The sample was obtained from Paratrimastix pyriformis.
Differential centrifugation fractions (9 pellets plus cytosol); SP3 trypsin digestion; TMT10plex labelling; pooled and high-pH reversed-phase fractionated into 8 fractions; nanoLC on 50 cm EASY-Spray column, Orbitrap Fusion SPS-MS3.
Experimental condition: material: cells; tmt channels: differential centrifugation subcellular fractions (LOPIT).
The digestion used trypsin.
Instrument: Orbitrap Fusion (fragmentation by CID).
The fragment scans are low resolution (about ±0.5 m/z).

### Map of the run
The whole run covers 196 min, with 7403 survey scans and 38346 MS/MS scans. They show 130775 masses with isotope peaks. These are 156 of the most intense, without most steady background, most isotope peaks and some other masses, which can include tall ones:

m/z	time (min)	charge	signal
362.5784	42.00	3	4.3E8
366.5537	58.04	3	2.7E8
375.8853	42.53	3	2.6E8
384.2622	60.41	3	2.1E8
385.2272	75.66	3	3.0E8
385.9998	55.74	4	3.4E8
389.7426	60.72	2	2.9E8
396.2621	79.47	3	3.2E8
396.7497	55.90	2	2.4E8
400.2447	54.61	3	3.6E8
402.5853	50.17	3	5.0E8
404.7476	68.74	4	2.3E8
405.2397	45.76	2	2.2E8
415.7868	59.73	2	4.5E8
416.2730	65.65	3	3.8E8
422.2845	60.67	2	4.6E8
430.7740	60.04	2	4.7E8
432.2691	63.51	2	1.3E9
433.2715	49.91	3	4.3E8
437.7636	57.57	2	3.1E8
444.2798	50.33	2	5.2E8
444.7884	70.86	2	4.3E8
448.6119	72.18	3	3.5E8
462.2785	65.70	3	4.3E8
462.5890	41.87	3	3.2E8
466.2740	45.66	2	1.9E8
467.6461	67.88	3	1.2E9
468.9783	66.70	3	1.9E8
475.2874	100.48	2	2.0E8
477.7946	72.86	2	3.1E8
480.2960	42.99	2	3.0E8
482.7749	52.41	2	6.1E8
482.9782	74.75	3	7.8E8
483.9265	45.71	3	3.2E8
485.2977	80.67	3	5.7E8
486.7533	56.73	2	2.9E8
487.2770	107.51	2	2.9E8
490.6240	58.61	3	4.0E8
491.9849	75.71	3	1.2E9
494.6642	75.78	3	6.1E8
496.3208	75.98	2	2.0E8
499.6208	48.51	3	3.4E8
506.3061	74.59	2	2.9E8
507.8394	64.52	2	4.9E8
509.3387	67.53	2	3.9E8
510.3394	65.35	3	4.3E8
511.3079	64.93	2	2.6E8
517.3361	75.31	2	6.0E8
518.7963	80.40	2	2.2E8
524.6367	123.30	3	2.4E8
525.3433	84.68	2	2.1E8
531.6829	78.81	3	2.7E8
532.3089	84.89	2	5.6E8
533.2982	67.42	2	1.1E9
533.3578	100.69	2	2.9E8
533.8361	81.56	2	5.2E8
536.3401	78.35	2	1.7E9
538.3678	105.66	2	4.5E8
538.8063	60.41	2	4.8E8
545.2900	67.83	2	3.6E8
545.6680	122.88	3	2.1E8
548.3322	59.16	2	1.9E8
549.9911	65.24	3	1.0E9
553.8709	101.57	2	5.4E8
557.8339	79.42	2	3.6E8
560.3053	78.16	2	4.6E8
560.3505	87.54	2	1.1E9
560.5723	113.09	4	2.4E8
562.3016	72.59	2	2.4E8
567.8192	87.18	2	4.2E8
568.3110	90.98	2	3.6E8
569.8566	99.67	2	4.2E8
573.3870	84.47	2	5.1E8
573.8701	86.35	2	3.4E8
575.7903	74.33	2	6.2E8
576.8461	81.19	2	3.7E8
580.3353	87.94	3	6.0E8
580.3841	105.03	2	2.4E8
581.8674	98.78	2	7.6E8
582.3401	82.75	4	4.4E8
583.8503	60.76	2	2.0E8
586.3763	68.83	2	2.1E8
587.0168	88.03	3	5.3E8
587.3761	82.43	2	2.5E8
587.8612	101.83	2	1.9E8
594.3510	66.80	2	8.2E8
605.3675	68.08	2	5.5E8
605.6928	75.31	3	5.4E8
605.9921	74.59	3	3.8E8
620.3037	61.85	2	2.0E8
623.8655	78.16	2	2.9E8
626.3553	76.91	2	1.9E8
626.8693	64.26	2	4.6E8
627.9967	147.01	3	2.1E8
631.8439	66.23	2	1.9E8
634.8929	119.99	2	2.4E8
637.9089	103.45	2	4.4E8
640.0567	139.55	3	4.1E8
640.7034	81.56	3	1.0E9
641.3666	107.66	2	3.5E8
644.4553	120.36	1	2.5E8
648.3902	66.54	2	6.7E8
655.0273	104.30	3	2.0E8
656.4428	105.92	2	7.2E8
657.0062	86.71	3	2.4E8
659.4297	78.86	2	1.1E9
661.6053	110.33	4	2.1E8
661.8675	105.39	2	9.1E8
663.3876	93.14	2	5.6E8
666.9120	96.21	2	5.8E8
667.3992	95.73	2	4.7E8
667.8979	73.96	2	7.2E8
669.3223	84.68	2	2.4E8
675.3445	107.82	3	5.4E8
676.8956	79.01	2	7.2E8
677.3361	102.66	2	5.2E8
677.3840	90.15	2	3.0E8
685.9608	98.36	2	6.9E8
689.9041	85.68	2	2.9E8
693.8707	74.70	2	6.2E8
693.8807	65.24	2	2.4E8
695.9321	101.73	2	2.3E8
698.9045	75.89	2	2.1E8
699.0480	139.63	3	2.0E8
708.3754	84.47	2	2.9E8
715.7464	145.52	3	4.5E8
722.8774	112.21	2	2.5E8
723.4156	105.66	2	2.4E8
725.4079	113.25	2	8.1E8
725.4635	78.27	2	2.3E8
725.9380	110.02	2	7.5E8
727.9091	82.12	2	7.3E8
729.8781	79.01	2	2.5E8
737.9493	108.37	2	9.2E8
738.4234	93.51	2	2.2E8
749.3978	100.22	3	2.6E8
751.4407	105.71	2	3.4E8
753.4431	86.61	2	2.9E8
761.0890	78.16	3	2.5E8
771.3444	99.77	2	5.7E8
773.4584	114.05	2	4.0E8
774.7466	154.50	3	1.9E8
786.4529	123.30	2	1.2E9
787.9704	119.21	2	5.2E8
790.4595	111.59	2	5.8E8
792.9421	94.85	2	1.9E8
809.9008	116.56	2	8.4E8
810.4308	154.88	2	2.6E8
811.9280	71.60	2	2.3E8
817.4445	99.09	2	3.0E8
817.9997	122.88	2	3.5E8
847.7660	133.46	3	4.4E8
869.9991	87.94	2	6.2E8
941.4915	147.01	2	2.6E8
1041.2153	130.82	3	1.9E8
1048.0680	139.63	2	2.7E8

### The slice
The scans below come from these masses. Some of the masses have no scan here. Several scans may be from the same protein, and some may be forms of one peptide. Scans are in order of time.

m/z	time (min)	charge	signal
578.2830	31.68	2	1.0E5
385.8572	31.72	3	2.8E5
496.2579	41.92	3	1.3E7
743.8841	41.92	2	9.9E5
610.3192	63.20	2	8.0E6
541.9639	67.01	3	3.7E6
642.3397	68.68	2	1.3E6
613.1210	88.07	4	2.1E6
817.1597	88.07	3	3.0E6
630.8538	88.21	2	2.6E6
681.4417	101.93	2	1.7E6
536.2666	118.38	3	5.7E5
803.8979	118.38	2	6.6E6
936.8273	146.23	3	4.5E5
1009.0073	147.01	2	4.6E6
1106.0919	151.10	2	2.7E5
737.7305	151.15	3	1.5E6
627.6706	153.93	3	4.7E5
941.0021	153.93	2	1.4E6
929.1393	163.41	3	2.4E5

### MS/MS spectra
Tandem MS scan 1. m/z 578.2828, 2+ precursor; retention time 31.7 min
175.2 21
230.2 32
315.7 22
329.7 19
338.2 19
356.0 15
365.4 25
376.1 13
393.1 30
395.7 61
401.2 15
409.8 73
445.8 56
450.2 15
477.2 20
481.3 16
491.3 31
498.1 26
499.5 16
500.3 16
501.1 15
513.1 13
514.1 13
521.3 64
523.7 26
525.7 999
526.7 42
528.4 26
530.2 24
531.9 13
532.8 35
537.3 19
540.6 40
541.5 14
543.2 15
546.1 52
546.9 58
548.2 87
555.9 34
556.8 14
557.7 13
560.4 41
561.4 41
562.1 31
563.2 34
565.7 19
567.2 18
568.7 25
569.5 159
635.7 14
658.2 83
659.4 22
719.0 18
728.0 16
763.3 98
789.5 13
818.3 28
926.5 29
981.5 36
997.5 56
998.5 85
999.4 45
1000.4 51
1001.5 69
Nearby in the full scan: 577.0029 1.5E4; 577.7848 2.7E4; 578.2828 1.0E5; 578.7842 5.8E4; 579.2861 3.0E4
Peak labels:
175.2	y1 +R
498.1	y3 +C(cam)Y
763.3	y6 +GAH
393.1	b1 +(tmt)-Y
521.3	b3 +GA
658.2	b4 +H
818.3	b5 +C(cam)
981.5	b6 +Y
365.4	a1
569.5	precursor-H2O 2+
659.4	b4 iso1
Peptide: (tmt)-YGAHC(cam)YR
Confidence: 99%
Runners-up: nothing close
Source protein: UBA domain-containing protein (PAPYR_9786, A0ABQ8U995)

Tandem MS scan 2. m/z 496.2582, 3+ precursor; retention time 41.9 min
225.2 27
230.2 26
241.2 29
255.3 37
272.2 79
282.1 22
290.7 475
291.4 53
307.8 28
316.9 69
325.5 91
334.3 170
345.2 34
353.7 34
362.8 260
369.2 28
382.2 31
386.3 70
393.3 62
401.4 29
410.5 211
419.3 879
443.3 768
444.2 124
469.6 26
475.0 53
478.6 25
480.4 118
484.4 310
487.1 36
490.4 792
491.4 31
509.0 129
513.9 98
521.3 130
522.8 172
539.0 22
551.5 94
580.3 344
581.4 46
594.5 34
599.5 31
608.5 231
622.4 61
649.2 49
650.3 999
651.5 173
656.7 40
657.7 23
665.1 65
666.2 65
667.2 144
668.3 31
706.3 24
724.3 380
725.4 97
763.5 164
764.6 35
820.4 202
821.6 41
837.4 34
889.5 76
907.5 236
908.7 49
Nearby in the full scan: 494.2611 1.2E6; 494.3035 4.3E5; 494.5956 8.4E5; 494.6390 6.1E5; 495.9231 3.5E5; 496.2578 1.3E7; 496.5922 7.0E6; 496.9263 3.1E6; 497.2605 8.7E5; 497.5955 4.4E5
Peak labels:
272.2	y2 +PR
386.3	y3 +N
443.3	y4 +G
580.3	y5 +H
290.7	y5 2+
667.2	y6 +S
334.3	y6 2+
724.3	y7 +G
362.8	y7 2+
837.4	y8 +L
419.3	y8 2+
393.3	b1 +(tmt)-Y
521.3	b2 +Q
650.3	b3 +E
763.5	b4 +L
820.4	b5 +G
907.5	b6 +S
522.8	b7 2+ +H
551.5	b8 2+ +G
608.5	b9 2+ +N
369.2	y3-NH3
706.3	y7-H2O
513.9	b7-H2O 2+
622.4	a3
490.4	precursor-H2O 3+
444.2	y4 iso1
581.4	y5 iso1
651.5	b3 iso1
668.3	y6 iso1
725.4	y7 iso1
764.6	b4 iso1
821.6	b5 iso1
908.7	b6 iso1
Peptide: (tmt)-YQELGSHGNPR
Confidence: 99%
Runners-up: nothing close
Source protein: DNA ligase (PAPYR_9787, A0ABQ8U7K5)

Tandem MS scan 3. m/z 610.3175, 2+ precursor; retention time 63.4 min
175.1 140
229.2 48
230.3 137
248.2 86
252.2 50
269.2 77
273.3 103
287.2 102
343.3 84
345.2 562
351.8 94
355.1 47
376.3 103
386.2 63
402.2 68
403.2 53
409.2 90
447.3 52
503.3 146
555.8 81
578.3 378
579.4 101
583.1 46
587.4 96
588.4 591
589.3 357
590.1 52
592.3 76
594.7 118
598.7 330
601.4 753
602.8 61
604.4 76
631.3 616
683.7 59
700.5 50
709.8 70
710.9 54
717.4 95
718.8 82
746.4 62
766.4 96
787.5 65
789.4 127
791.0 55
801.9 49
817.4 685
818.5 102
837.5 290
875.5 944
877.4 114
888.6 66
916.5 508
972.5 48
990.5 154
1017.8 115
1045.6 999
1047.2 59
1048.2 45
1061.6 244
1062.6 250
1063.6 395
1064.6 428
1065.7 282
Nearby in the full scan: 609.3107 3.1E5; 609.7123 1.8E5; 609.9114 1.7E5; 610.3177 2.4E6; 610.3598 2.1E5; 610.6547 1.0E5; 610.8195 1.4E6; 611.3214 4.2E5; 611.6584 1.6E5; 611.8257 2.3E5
Peak labels:
175.1	y1 +R
589.3	y4 +WVE
717.4	y5 +Q
875.5	y7 +GT
345.2	b1 +(tmt)-D
402.2	b2 +G
503.3	b3 +T
631.3	b4 +Q
817.4	b5 +W
916.5	b6 +V
1045.6	b7 +E
287.2	y2-NH3
386.2	y3-NH3
789.4	a5
888.6	a6
601.4	precursor-H2O 2+
590.1	y4 iso1
Peptide: (tmt)-DGTQWVER
Confidence: 99%
Runners-up: nothing close
Source protein: Ubiquitin-fold modifier-conjugating enzyme 1 (PAPYR_6860, A0ABQ8UED4)

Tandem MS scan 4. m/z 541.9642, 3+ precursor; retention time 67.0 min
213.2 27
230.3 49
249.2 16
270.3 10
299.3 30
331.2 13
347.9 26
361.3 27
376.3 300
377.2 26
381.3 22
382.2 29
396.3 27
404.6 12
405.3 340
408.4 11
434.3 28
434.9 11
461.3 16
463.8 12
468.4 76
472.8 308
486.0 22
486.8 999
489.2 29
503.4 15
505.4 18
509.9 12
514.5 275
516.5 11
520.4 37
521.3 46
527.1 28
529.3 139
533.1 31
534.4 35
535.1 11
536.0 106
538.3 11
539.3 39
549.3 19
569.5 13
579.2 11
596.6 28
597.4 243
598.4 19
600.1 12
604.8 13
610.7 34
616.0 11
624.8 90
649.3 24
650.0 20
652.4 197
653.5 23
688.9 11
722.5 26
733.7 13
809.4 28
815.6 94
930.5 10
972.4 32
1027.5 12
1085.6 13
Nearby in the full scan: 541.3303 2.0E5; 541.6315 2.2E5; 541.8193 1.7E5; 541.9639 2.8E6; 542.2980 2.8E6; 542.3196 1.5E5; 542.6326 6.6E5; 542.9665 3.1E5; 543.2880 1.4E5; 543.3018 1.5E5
Peak labels:
376.3	y1 +K(tmt)
539.3	y2 +Y
652.4	y3 +L
815.6	y4 +Y
514.5	y6 2+ +PD
468.4	b2 +(tmt)-TH
597.4	b3 +E
299.3	b3 2+
347.9	b4 2+ +P
809.4	b5 +D
405.3	b5 2+
972.4	b6 +Y
486.8	b6 2+
1085.6	b7 +L
624.8	b8 2+ +Y
396.3	b5-H2O 2+
534.4	b7-H2O 2+
536.0	precursor-H2O 3+
377.2	y1 iso1
598.4	b3 iso1
653.5	y3 iso1
Peptide: (tmt)-THEPDYLYK(tmt)
Confidence: 99%
Runners-up: nothing close
Source protein: Molecular chaperone DnaJ (PAPYR_762, A0ABQ8UUE5)

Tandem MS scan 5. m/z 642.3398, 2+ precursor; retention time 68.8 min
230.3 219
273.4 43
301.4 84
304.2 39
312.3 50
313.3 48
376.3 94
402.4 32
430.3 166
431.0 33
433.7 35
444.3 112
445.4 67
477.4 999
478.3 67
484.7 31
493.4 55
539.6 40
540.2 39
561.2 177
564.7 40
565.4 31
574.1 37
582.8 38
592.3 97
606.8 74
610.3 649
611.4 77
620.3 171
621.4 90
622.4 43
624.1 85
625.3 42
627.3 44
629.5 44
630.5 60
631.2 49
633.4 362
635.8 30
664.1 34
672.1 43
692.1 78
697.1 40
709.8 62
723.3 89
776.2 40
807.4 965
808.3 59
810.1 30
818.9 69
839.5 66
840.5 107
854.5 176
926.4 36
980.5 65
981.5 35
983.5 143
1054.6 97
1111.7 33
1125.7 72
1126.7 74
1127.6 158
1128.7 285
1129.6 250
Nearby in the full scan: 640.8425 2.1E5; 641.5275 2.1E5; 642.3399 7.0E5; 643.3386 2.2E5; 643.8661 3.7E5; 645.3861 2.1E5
Peak labels:
376.3	y1 +K(tmt)
477.4	y2 +T
592.3	y3 +D
723.3	y4 +M
854.5	y5 +M
983.5	y6 +E
301.4	b1 +(tmt)-A
430.3	b2 +E
561.2	b3 +M
807.4	b5 +MD
273.4	a1
402.4	a2
633.4	precursor-H2O 2+
478.3	y2 iso1
808.3	b5 iso1
Peptide: (tmt)-AEMMDTK(tmt)
Confidence: 99%
Runners-up: nothing close
Source protein: Splicing factor 3A subunit 1 (PAPYR_782, A0ABQ8UUG1)

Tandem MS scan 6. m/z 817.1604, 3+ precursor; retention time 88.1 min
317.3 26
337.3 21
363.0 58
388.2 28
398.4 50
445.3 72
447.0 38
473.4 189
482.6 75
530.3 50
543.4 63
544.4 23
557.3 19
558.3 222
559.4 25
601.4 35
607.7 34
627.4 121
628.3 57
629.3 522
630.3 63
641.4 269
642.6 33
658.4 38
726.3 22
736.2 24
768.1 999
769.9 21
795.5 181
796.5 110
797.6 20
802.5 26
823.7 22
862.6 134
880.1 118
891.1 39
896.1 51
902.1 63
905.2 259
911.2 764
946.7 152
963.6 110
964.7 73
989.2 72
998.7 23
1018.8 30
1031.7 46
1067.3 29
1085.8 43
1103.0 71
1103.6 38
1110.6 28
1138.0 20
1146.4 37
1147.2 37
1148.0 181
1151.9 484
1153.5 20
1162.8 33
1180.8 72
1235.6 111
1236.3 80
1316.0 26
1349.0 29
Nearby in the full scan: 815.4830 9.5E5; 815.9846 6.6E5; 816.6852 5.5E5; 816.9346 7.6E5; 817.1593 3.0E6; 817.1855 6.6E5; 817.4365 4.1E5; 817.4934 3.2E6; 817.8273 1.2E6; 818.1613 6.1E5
Peak labels:
473.4	y2 +PK(tmt)
641.4	y4 +PA
998.7	y5 +K(tmt)
1085.8	y6 +S
658.4	y8 2+ +TE
862.6	y12 2+
911.2	y13 2+ +P
946.7	y14 2+ +A
1031.7	y16 2+ +GL
1067.3	y17 2+ +A
317.3	b1 +(tmt)-S
388.2	b2 +A
445.3	b3 +G
558.3	b4 +L
629.3	b5 +A
1235.6	b11
905.2	b14 2+ +ESK(tmt)
989.2	b16 2+ +PA
896.1	b14-H2O 2+
530.3	a4
795.5	a7
559.4	b4 iso1
630.3	b5 iso1
642.6	y4 iso1
Peptide: (tmt)-SAGLAPPPTITESK(tmt)PAPK(tmt)
Confidence: 99%
Runners-up: nothing close
Source protein: Splicing factor 3A subunit 1 (PAPYR_782, A0ABQ8UUG1)

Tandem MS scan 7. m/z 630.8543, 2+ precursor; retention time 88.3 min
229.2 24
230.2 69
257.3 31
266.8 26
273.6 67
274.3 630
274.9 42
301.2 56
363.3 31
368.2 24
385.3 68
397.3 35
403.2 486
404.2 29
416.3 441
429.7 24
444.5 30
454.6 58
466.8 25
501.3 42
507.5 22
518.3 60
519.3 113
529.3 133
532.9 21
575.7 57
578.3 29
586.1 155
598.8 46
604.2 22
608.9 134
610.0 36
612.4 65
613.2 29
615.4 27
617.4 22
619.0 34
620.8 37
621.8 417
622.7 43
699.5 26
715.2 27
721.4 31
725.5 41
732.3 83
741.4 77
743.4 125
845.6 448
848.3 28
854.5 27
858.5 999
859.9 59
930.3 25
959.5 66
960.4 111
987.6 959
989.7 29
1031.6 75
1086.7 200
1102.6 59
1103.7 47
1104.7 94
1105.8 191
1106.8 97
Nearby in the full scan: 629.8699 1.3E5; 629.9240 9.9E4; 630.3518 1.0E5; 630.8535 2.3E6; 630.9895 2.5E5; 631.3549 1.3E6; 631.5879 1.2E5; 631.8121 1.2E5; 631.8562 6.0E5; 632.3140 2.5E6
Peak labels:
403.2	y3 +DLR
518.3	y4 +D
743.4	b5
858.5	b6 +D
1086.7	b8 +DL
612.4	b4-H2O
725.5	b5-H2O
621.8	precursor-H2O 2+
404.2	y3 iso1
Peptide: (tmt)-TAVELDDLR
Confidence: 50%
Runners-up: nothing close
Source protein: Uncharacterized protein (PAPYR_86, A0ABQ8UVH6), if the peptide is right

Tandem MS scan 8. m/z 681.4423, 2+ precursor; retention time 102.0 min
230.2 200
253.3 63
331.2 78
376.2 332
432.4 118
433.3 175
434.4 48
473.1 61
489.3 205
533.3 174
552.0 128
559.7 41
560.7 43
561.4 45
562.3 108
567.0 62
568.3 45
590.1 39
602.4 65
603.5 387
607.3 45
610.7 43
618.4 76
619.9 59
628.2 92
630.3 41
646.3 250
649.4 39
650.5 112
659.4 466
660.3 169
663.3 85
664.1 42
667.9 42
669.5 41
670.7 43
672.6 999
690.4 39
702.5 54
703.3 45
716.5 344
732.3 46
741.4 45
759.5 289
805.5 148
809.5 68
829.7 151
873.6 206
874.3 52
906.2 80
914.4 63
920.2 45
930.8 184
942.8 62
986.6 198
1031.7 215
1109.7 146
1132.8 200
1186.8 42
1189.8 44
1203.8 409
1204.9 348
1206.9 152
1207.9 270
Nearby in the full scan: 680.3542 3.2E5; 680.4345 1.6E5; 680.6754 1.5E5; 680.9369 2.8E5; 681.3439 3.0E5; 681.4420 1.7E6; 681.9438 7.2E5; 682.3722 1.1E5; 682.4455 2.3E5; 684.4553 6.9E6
Peak labels:
376.2	y1 +K(tmt)
489.3	y2 +L
603.5	y3 +N
716.5	y4 +L
829.7	y5 +L
930.8	y6 +T
1031.7	y7 +T
331.2	b1 +(tmt)-T
432.4	b2 +T
533.3	b3 +T
646.3	b4 +L
759.5	b5 +L
873.6	b6 +N
986.6	b7 +L
628.2	b4-H2O
741.4	b5-H2O
618.4	a4
672.6	precursor-H2O 2+
Peptide: (tmt)-TTTLLNLK(tmt)
Confidence: 99%
Runners-up: nothing close
Source protein: GPR1/FUN34/yaaH family protein (PAPYR_6476, A0ABQ8UF80)

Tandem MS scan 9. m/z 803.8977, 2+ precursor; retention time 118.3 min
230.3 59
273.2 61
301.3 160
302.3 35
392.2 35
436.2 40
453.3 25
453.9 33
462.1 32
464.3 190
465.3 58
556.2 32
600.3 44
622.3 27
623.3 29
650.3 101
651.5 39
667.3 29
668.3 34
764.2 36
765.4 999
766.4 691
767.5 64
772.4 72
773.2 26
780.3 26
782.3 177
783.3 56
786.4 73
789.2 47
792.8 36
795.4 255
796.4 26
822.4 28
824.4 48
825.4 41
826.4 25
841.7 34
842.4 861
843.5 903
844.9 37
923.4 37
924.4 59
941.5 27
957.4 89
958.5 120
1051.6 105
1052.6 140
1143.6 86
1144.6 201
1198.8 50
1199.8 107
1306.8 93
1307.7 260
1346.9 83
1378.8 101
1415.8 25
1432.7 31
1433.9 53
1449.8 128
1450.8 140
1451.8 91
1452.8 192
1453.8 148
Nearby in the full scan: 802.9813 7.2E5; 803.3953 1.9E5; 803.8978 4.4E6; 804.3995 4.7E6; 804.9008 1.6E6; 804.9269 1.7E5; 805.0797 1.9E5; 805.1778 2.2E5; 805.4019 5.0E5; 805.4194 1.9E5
Peak labels:
556.2	y4
842.4	y7 +GTQ
957.4	y8 +D
1143.6	y9 +W
1306.8	y10 +Y
301.3	b1 +(tmt)-A
464.3	b2 +Y
650.3	b3 +W
765.4	b4 +D
822.4	b5 +G
923.4	b6 +T
1051.6	b7 +Q
1432.7	b10 +FFS
392.2	y3-NH3
667.3	y5-NH3
824.4	y7-H2O
1415.8	b10-NH3
273.2	a1
436.2	a2
622.3	a3
465.3	b2 iso1
651.5	b3 iso1
Peptide: (tmt)-AYWDGTQFFSR
Confidence: 99%
Runners-up: nothing close
Source protein: DNA ligase (PAPYR_9787, A0ABQ8U7K5)

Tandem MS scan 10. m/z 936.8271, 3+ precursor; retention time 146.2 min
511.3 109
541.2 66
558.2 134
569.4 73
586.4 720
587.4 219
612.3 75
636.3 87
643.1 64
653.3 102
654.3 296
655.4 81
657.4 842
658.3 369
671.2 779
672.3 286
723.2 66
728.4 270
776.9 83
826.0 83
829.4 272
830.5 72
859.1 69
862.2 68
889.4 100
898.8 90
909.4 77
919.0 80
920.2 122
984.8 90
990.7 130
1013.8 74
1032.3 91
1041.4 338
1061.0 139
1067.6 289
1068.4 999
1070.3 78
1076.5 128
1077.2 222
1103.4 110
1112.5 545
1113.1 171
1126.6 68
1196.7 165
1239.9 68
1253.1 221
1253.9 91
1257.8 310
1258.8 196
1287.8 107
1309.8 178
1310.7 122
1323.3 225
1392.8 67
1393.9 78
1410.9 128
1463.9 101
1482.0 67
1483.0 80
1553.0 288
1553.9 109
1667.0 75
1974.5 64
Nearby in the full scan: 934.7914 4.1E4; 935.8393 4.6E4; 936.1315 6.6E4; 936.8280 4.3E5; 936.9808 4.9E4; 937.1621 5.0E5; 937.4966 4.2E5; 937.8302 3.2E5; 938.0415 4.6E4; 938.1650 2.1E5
Peak labels:
586.4	y6
657.4	y7 +A
728.4	y8 +A
829.4	y9 +T
558.2	b6
671.2	b7 +I
1257.8	b13
898.8	b19 2+
990.7	b21 2+ +AL
1041.4	b22 2+ +T
1076.5	b23 2+ +A
1112.5	b24 2+ +A
1253.1	b27 2+ +PAL
569.4	y6-NH3
541.2	b6-NH3
653.3	b7-H2O
654.3	b7-NH3
1126.6	b12-H2O
889.4	b19-H2O 2+
1032.3	b22-H2O 2+
1067.6	y12-NH3 or b23-H2O 2+
587.4	y6 iso1
655.4	b7-NH3 iso1
658.3	y7 iso1
672.3	b7 iso1
830.5	y9 iso1
1258.8	b13 iso1
Peptide: NEATAAIPTSTSLPAPTTAALTAAPALSAQ
Confidence: 90%
Runners-up: nothing close
Source protein: GPR1/FUN34/yaaH family protein (PAPYR_6476, A0ABQ8UF80)

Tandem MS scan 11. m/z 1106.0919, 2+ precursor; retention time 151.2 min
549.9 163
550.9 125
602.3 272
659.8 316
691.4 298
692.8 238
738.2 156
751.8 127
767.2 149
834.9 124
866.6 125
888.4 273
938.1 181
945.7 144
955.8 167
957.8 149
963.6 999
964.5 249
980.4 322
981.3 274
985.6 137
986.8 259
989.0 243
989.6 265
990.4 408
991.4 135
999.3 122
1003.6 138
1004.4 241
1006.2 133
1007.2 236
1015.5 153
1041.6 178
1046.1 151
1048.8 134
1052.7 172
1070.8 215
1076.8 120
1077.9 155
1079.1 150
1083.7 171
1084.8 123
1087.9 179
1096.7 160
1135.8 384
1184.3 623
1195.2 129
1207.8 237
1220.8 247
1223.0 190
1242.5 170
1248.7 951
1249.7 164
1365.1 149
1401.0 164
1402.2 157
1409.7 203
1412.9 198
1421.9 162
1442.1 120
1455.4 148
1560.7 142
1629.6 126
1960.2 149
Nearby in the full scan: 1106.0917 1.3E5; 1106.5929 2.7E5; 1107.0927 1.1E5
Peak labels:
866.6	y6
963.6	y7 +P
1076.8	y8 +I
1207.8	y9 +M
602.3	b4
1004.4	b7 +LC(cam)E
1135.8	b8 +M
1248.7	b9 +I
1560.7	b13
945.7	y7-H2O
964.5	y7 iso1
1249.7	b9 iso1
Peptide: (tmt)-MGALLC(cam)EMIPSGAQFK(tmt)
Confidence: 90%
Runners-up: nothing close
Source protein: DNA ligase (PAPYR_9787, A0ABQ8U7K5)

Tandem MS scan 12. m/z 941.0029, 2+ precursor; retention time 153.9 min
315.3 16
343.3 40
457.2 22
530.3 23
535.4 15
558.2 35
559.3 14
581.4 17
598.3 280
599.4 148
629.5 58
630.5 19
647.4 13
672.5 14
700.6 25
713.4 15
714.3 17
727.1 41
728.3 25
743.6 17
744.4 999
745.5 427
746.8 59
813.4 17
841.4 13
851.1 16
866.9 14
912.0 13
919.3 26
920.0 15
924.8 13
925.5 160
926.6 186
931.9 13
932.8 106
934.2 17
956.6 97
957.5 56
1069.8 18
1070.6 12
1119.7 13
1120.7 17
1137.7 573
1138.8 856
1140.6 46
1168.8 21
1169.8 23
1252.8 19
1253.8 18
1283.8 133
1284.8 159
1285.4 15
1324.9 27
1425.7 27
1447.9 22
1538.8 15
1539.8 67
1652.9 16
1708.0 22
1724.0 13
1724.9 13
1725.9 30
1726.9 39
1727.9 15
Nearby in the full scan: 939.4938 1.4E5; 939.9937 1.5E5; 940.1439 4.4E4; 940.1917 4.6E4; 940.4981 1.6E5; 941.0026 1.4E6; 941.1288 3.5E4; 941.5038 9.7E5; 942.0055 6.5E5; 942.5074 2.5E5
Peak labels:
598.3	y4
925.5	y7 +LVD
1137.7	y9 +PD
343.3	b1 +(tmt)-L
457.2	b2 +N
558.2	b3 +T
629.5	b4 +A
744.4	b5 +D
956.6	b7 +PD
1168.8	b9 +LV
1283.8	b10 +D
530.3	a3
1140.6	a9
559.3	b3 iso1
630.5	b4 iso1
745.5	b5 iso1
957.5	b7 iso1
Peptide: (tmt)-LNTADPDLVDYFLR
Confidence: 99%
Runners-up: nothing close
Source protein: Neopullulanase 2 (PAPYR_9306, A0ABQ8UE99)

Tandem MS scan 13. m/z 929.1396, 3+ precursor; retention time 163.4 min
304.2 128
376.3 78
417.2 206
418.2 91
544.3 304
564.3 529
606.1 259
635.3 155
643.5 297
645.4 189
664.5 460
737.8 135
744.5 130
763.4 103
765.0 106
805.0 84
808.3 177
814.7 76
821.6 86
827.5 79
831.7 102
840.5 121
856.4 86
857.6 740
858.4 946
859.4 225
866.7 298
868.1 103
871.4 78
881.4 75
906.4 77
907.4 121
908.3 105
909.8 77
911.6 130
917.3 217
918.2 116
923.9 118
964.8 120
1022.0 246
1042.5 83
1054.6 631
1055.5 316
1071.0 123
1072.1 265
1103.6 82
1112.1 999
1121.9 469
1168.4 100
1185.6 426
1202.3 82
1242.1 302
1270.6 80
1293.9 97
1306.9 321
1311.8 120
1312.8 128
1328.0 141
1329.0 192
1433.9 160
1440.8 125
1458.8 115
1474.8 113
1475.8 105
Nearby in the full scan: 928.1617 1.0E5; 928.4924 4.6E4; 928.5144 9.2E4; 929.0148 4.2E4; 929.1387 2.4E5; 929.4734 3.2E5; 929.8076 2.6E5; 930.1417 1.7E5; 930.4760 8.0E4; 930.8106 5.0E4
Peak labels:
304.2	y2 +ER
417.2	y3 +L
564.3	y4 +F
635.3	y5 +A
763.4	y6 +Q
1054.6	y8 +MC(cam)
1458.8	y12
964.8	y16 2+
1072.1	y18 2+ +SQ
1121.9	y19 2+ +V
544.3	b3 +(tmt)-SNI
643.5	b4 +V
858.4	b6 +SQ
1042.5	b8 +PS
664.5	b10 2+ +WV
1474.8	b11 +F
737.8	b11 2+
866.7	b14 2+ +GTV
1185.6	b19 2+
906.4	y7-NH3
840.5	b6-H2O
857.6	b14-H2O 2+
859.4	b6 iso1
1055.5	y8 iso1
1475.8	b11 iso1
Peptide: (tmt)-SNIVSQPSWVFGTVMC(cam)QAFLER
Confidence: 99%
Runners-up: nothing close
Source protein: Neopullulanase 2 (PAPYR_9306, A0ABQ8UE99)

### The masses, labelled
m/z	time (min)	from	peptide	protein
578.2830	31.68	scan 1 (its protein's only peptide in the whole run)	(tmt)-YGAHC(cam)YR	UBA domain-containing protein (A0ABQ8U995) (rests on one peptide)
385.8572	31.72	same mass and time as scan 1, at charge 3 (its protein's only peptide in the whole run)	(tmt)-YGAHC(cam)YR	UBA domain-containing protein (A0ABQ8U995) (rests on one peptide)
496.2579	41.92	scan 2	(tmt)-YQELGSHGNPR	DNA ligase (A0ABQ8U7K5)
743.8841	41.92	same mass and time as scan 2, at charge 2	(tmt)-YQELGSHGNPR	DNA ligase (A0ABQ8U7K5)
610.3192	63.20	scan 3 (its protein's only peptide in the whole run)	(tmt)-DGTQWVER	Ubiquitin-fold modifier-conjugating enzyme 1 (A0ABQ8UED4) (rests on one peptide)
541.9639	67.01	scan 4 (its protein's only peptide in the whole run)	(tmt)-THEPDYLYK(tmt)	Molecular chaperone DnaJ (A0ABQ8UUE5) (rests on one peptide)
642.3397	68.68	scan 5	(tmt)-AEMMDTK(tmt)	Splicing factor 3A subunit 1 (A0ABQ8UUG1)
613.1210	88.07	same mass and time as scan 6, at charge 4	(tmt)-SAGLAPPPTITESK(tmt)PAPK(tmt)	Splicing factor 3A subunit 1 (A0ABQ8UUG1)
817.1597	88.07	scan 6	(tmt)-SAGLAPPPTITESK(tmt)PAPK(tmt)	Splicing factor 3A subunit 1 (A0ABQ8UUG1)
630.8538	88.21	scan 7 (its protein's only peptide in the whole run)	(tmt)-TAVELDDLR (only a guess)	Uncharacterized protein (A0ABQ8UVH6), if the peptide is right (rests on one peptide)
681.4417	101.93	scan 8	(tmt)-TTTLLNLK(tmt)	GPR1/FUN34/yaaH family protein (A0ABQ8UF80)
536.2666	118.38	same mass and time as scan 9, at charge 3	(tmt)-AYWDGTQFFSR	DNA ligase (A0ABQ8U7K5)
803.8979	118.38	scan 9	(tmt)-AYWDGTQFFSR	DNA ligase (A0ABQ8U7K5)
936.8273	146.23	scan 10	NEATAAIPTSTSLPAPTTAALTAAPALSAQ	GPR1/FUN34/yaaH family protein (A0ABQ8UF80)
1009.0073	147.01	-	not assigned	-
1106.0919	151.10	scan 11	(tmt)-MGALLC(cam)EMIPSGAQFK(tmt)	DNA ligase (A0ABQ8U7K5)
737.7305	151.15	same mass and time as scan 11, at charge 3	(tmt)-MGALLC(cam)EMIPSGAQFK(tmt)	DNA ligase (A0ABQ8U7K5)
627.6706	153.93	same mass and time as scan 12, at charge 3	(tmt)-LNTADPDLVDYFLR	Neopullulanase 2 (A0ABQ8UE99)
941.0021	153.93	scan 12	(tmt)-LNTADPDLVDYFLR	Neopullulanase 2 (A0ABQ8UE99)
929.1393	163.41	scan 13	(tmt)-SNIVSQPSWVFGTVMC(cam)QAFLER	Neopullulanase 2 (A0ABQ8UE99)

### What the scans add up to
- Scans 2, 9 and 11: 3 peptides of DNA ligase (PAPYR_9787, A0ABQ8U7K5). These scans cover residues 103-113, 277-292 and 316-326 of its 336 residues.
- Scans 5 and 6: 2 peptides of Splicing factor 3A subunit 1 (PAPYR_782, A0ABQ8UUG1). These scans cover residues 79-96 and 297-303 of its 537 residues.
- Scans 8 and 10: 2 peptides of GPR1/FUN34/yaaH family protein (PAPYR_6476, A0ABQ8UF80). These scans cover residues 24-31 and 245-274 of its 274 residues.
- Scans 12 and 13: 2 peptides of Neopullulanase 2 (PAPYR_9306, A0ABQ8UE99). These scans cover residues 151-172 and 395-408 of its 1003 residues.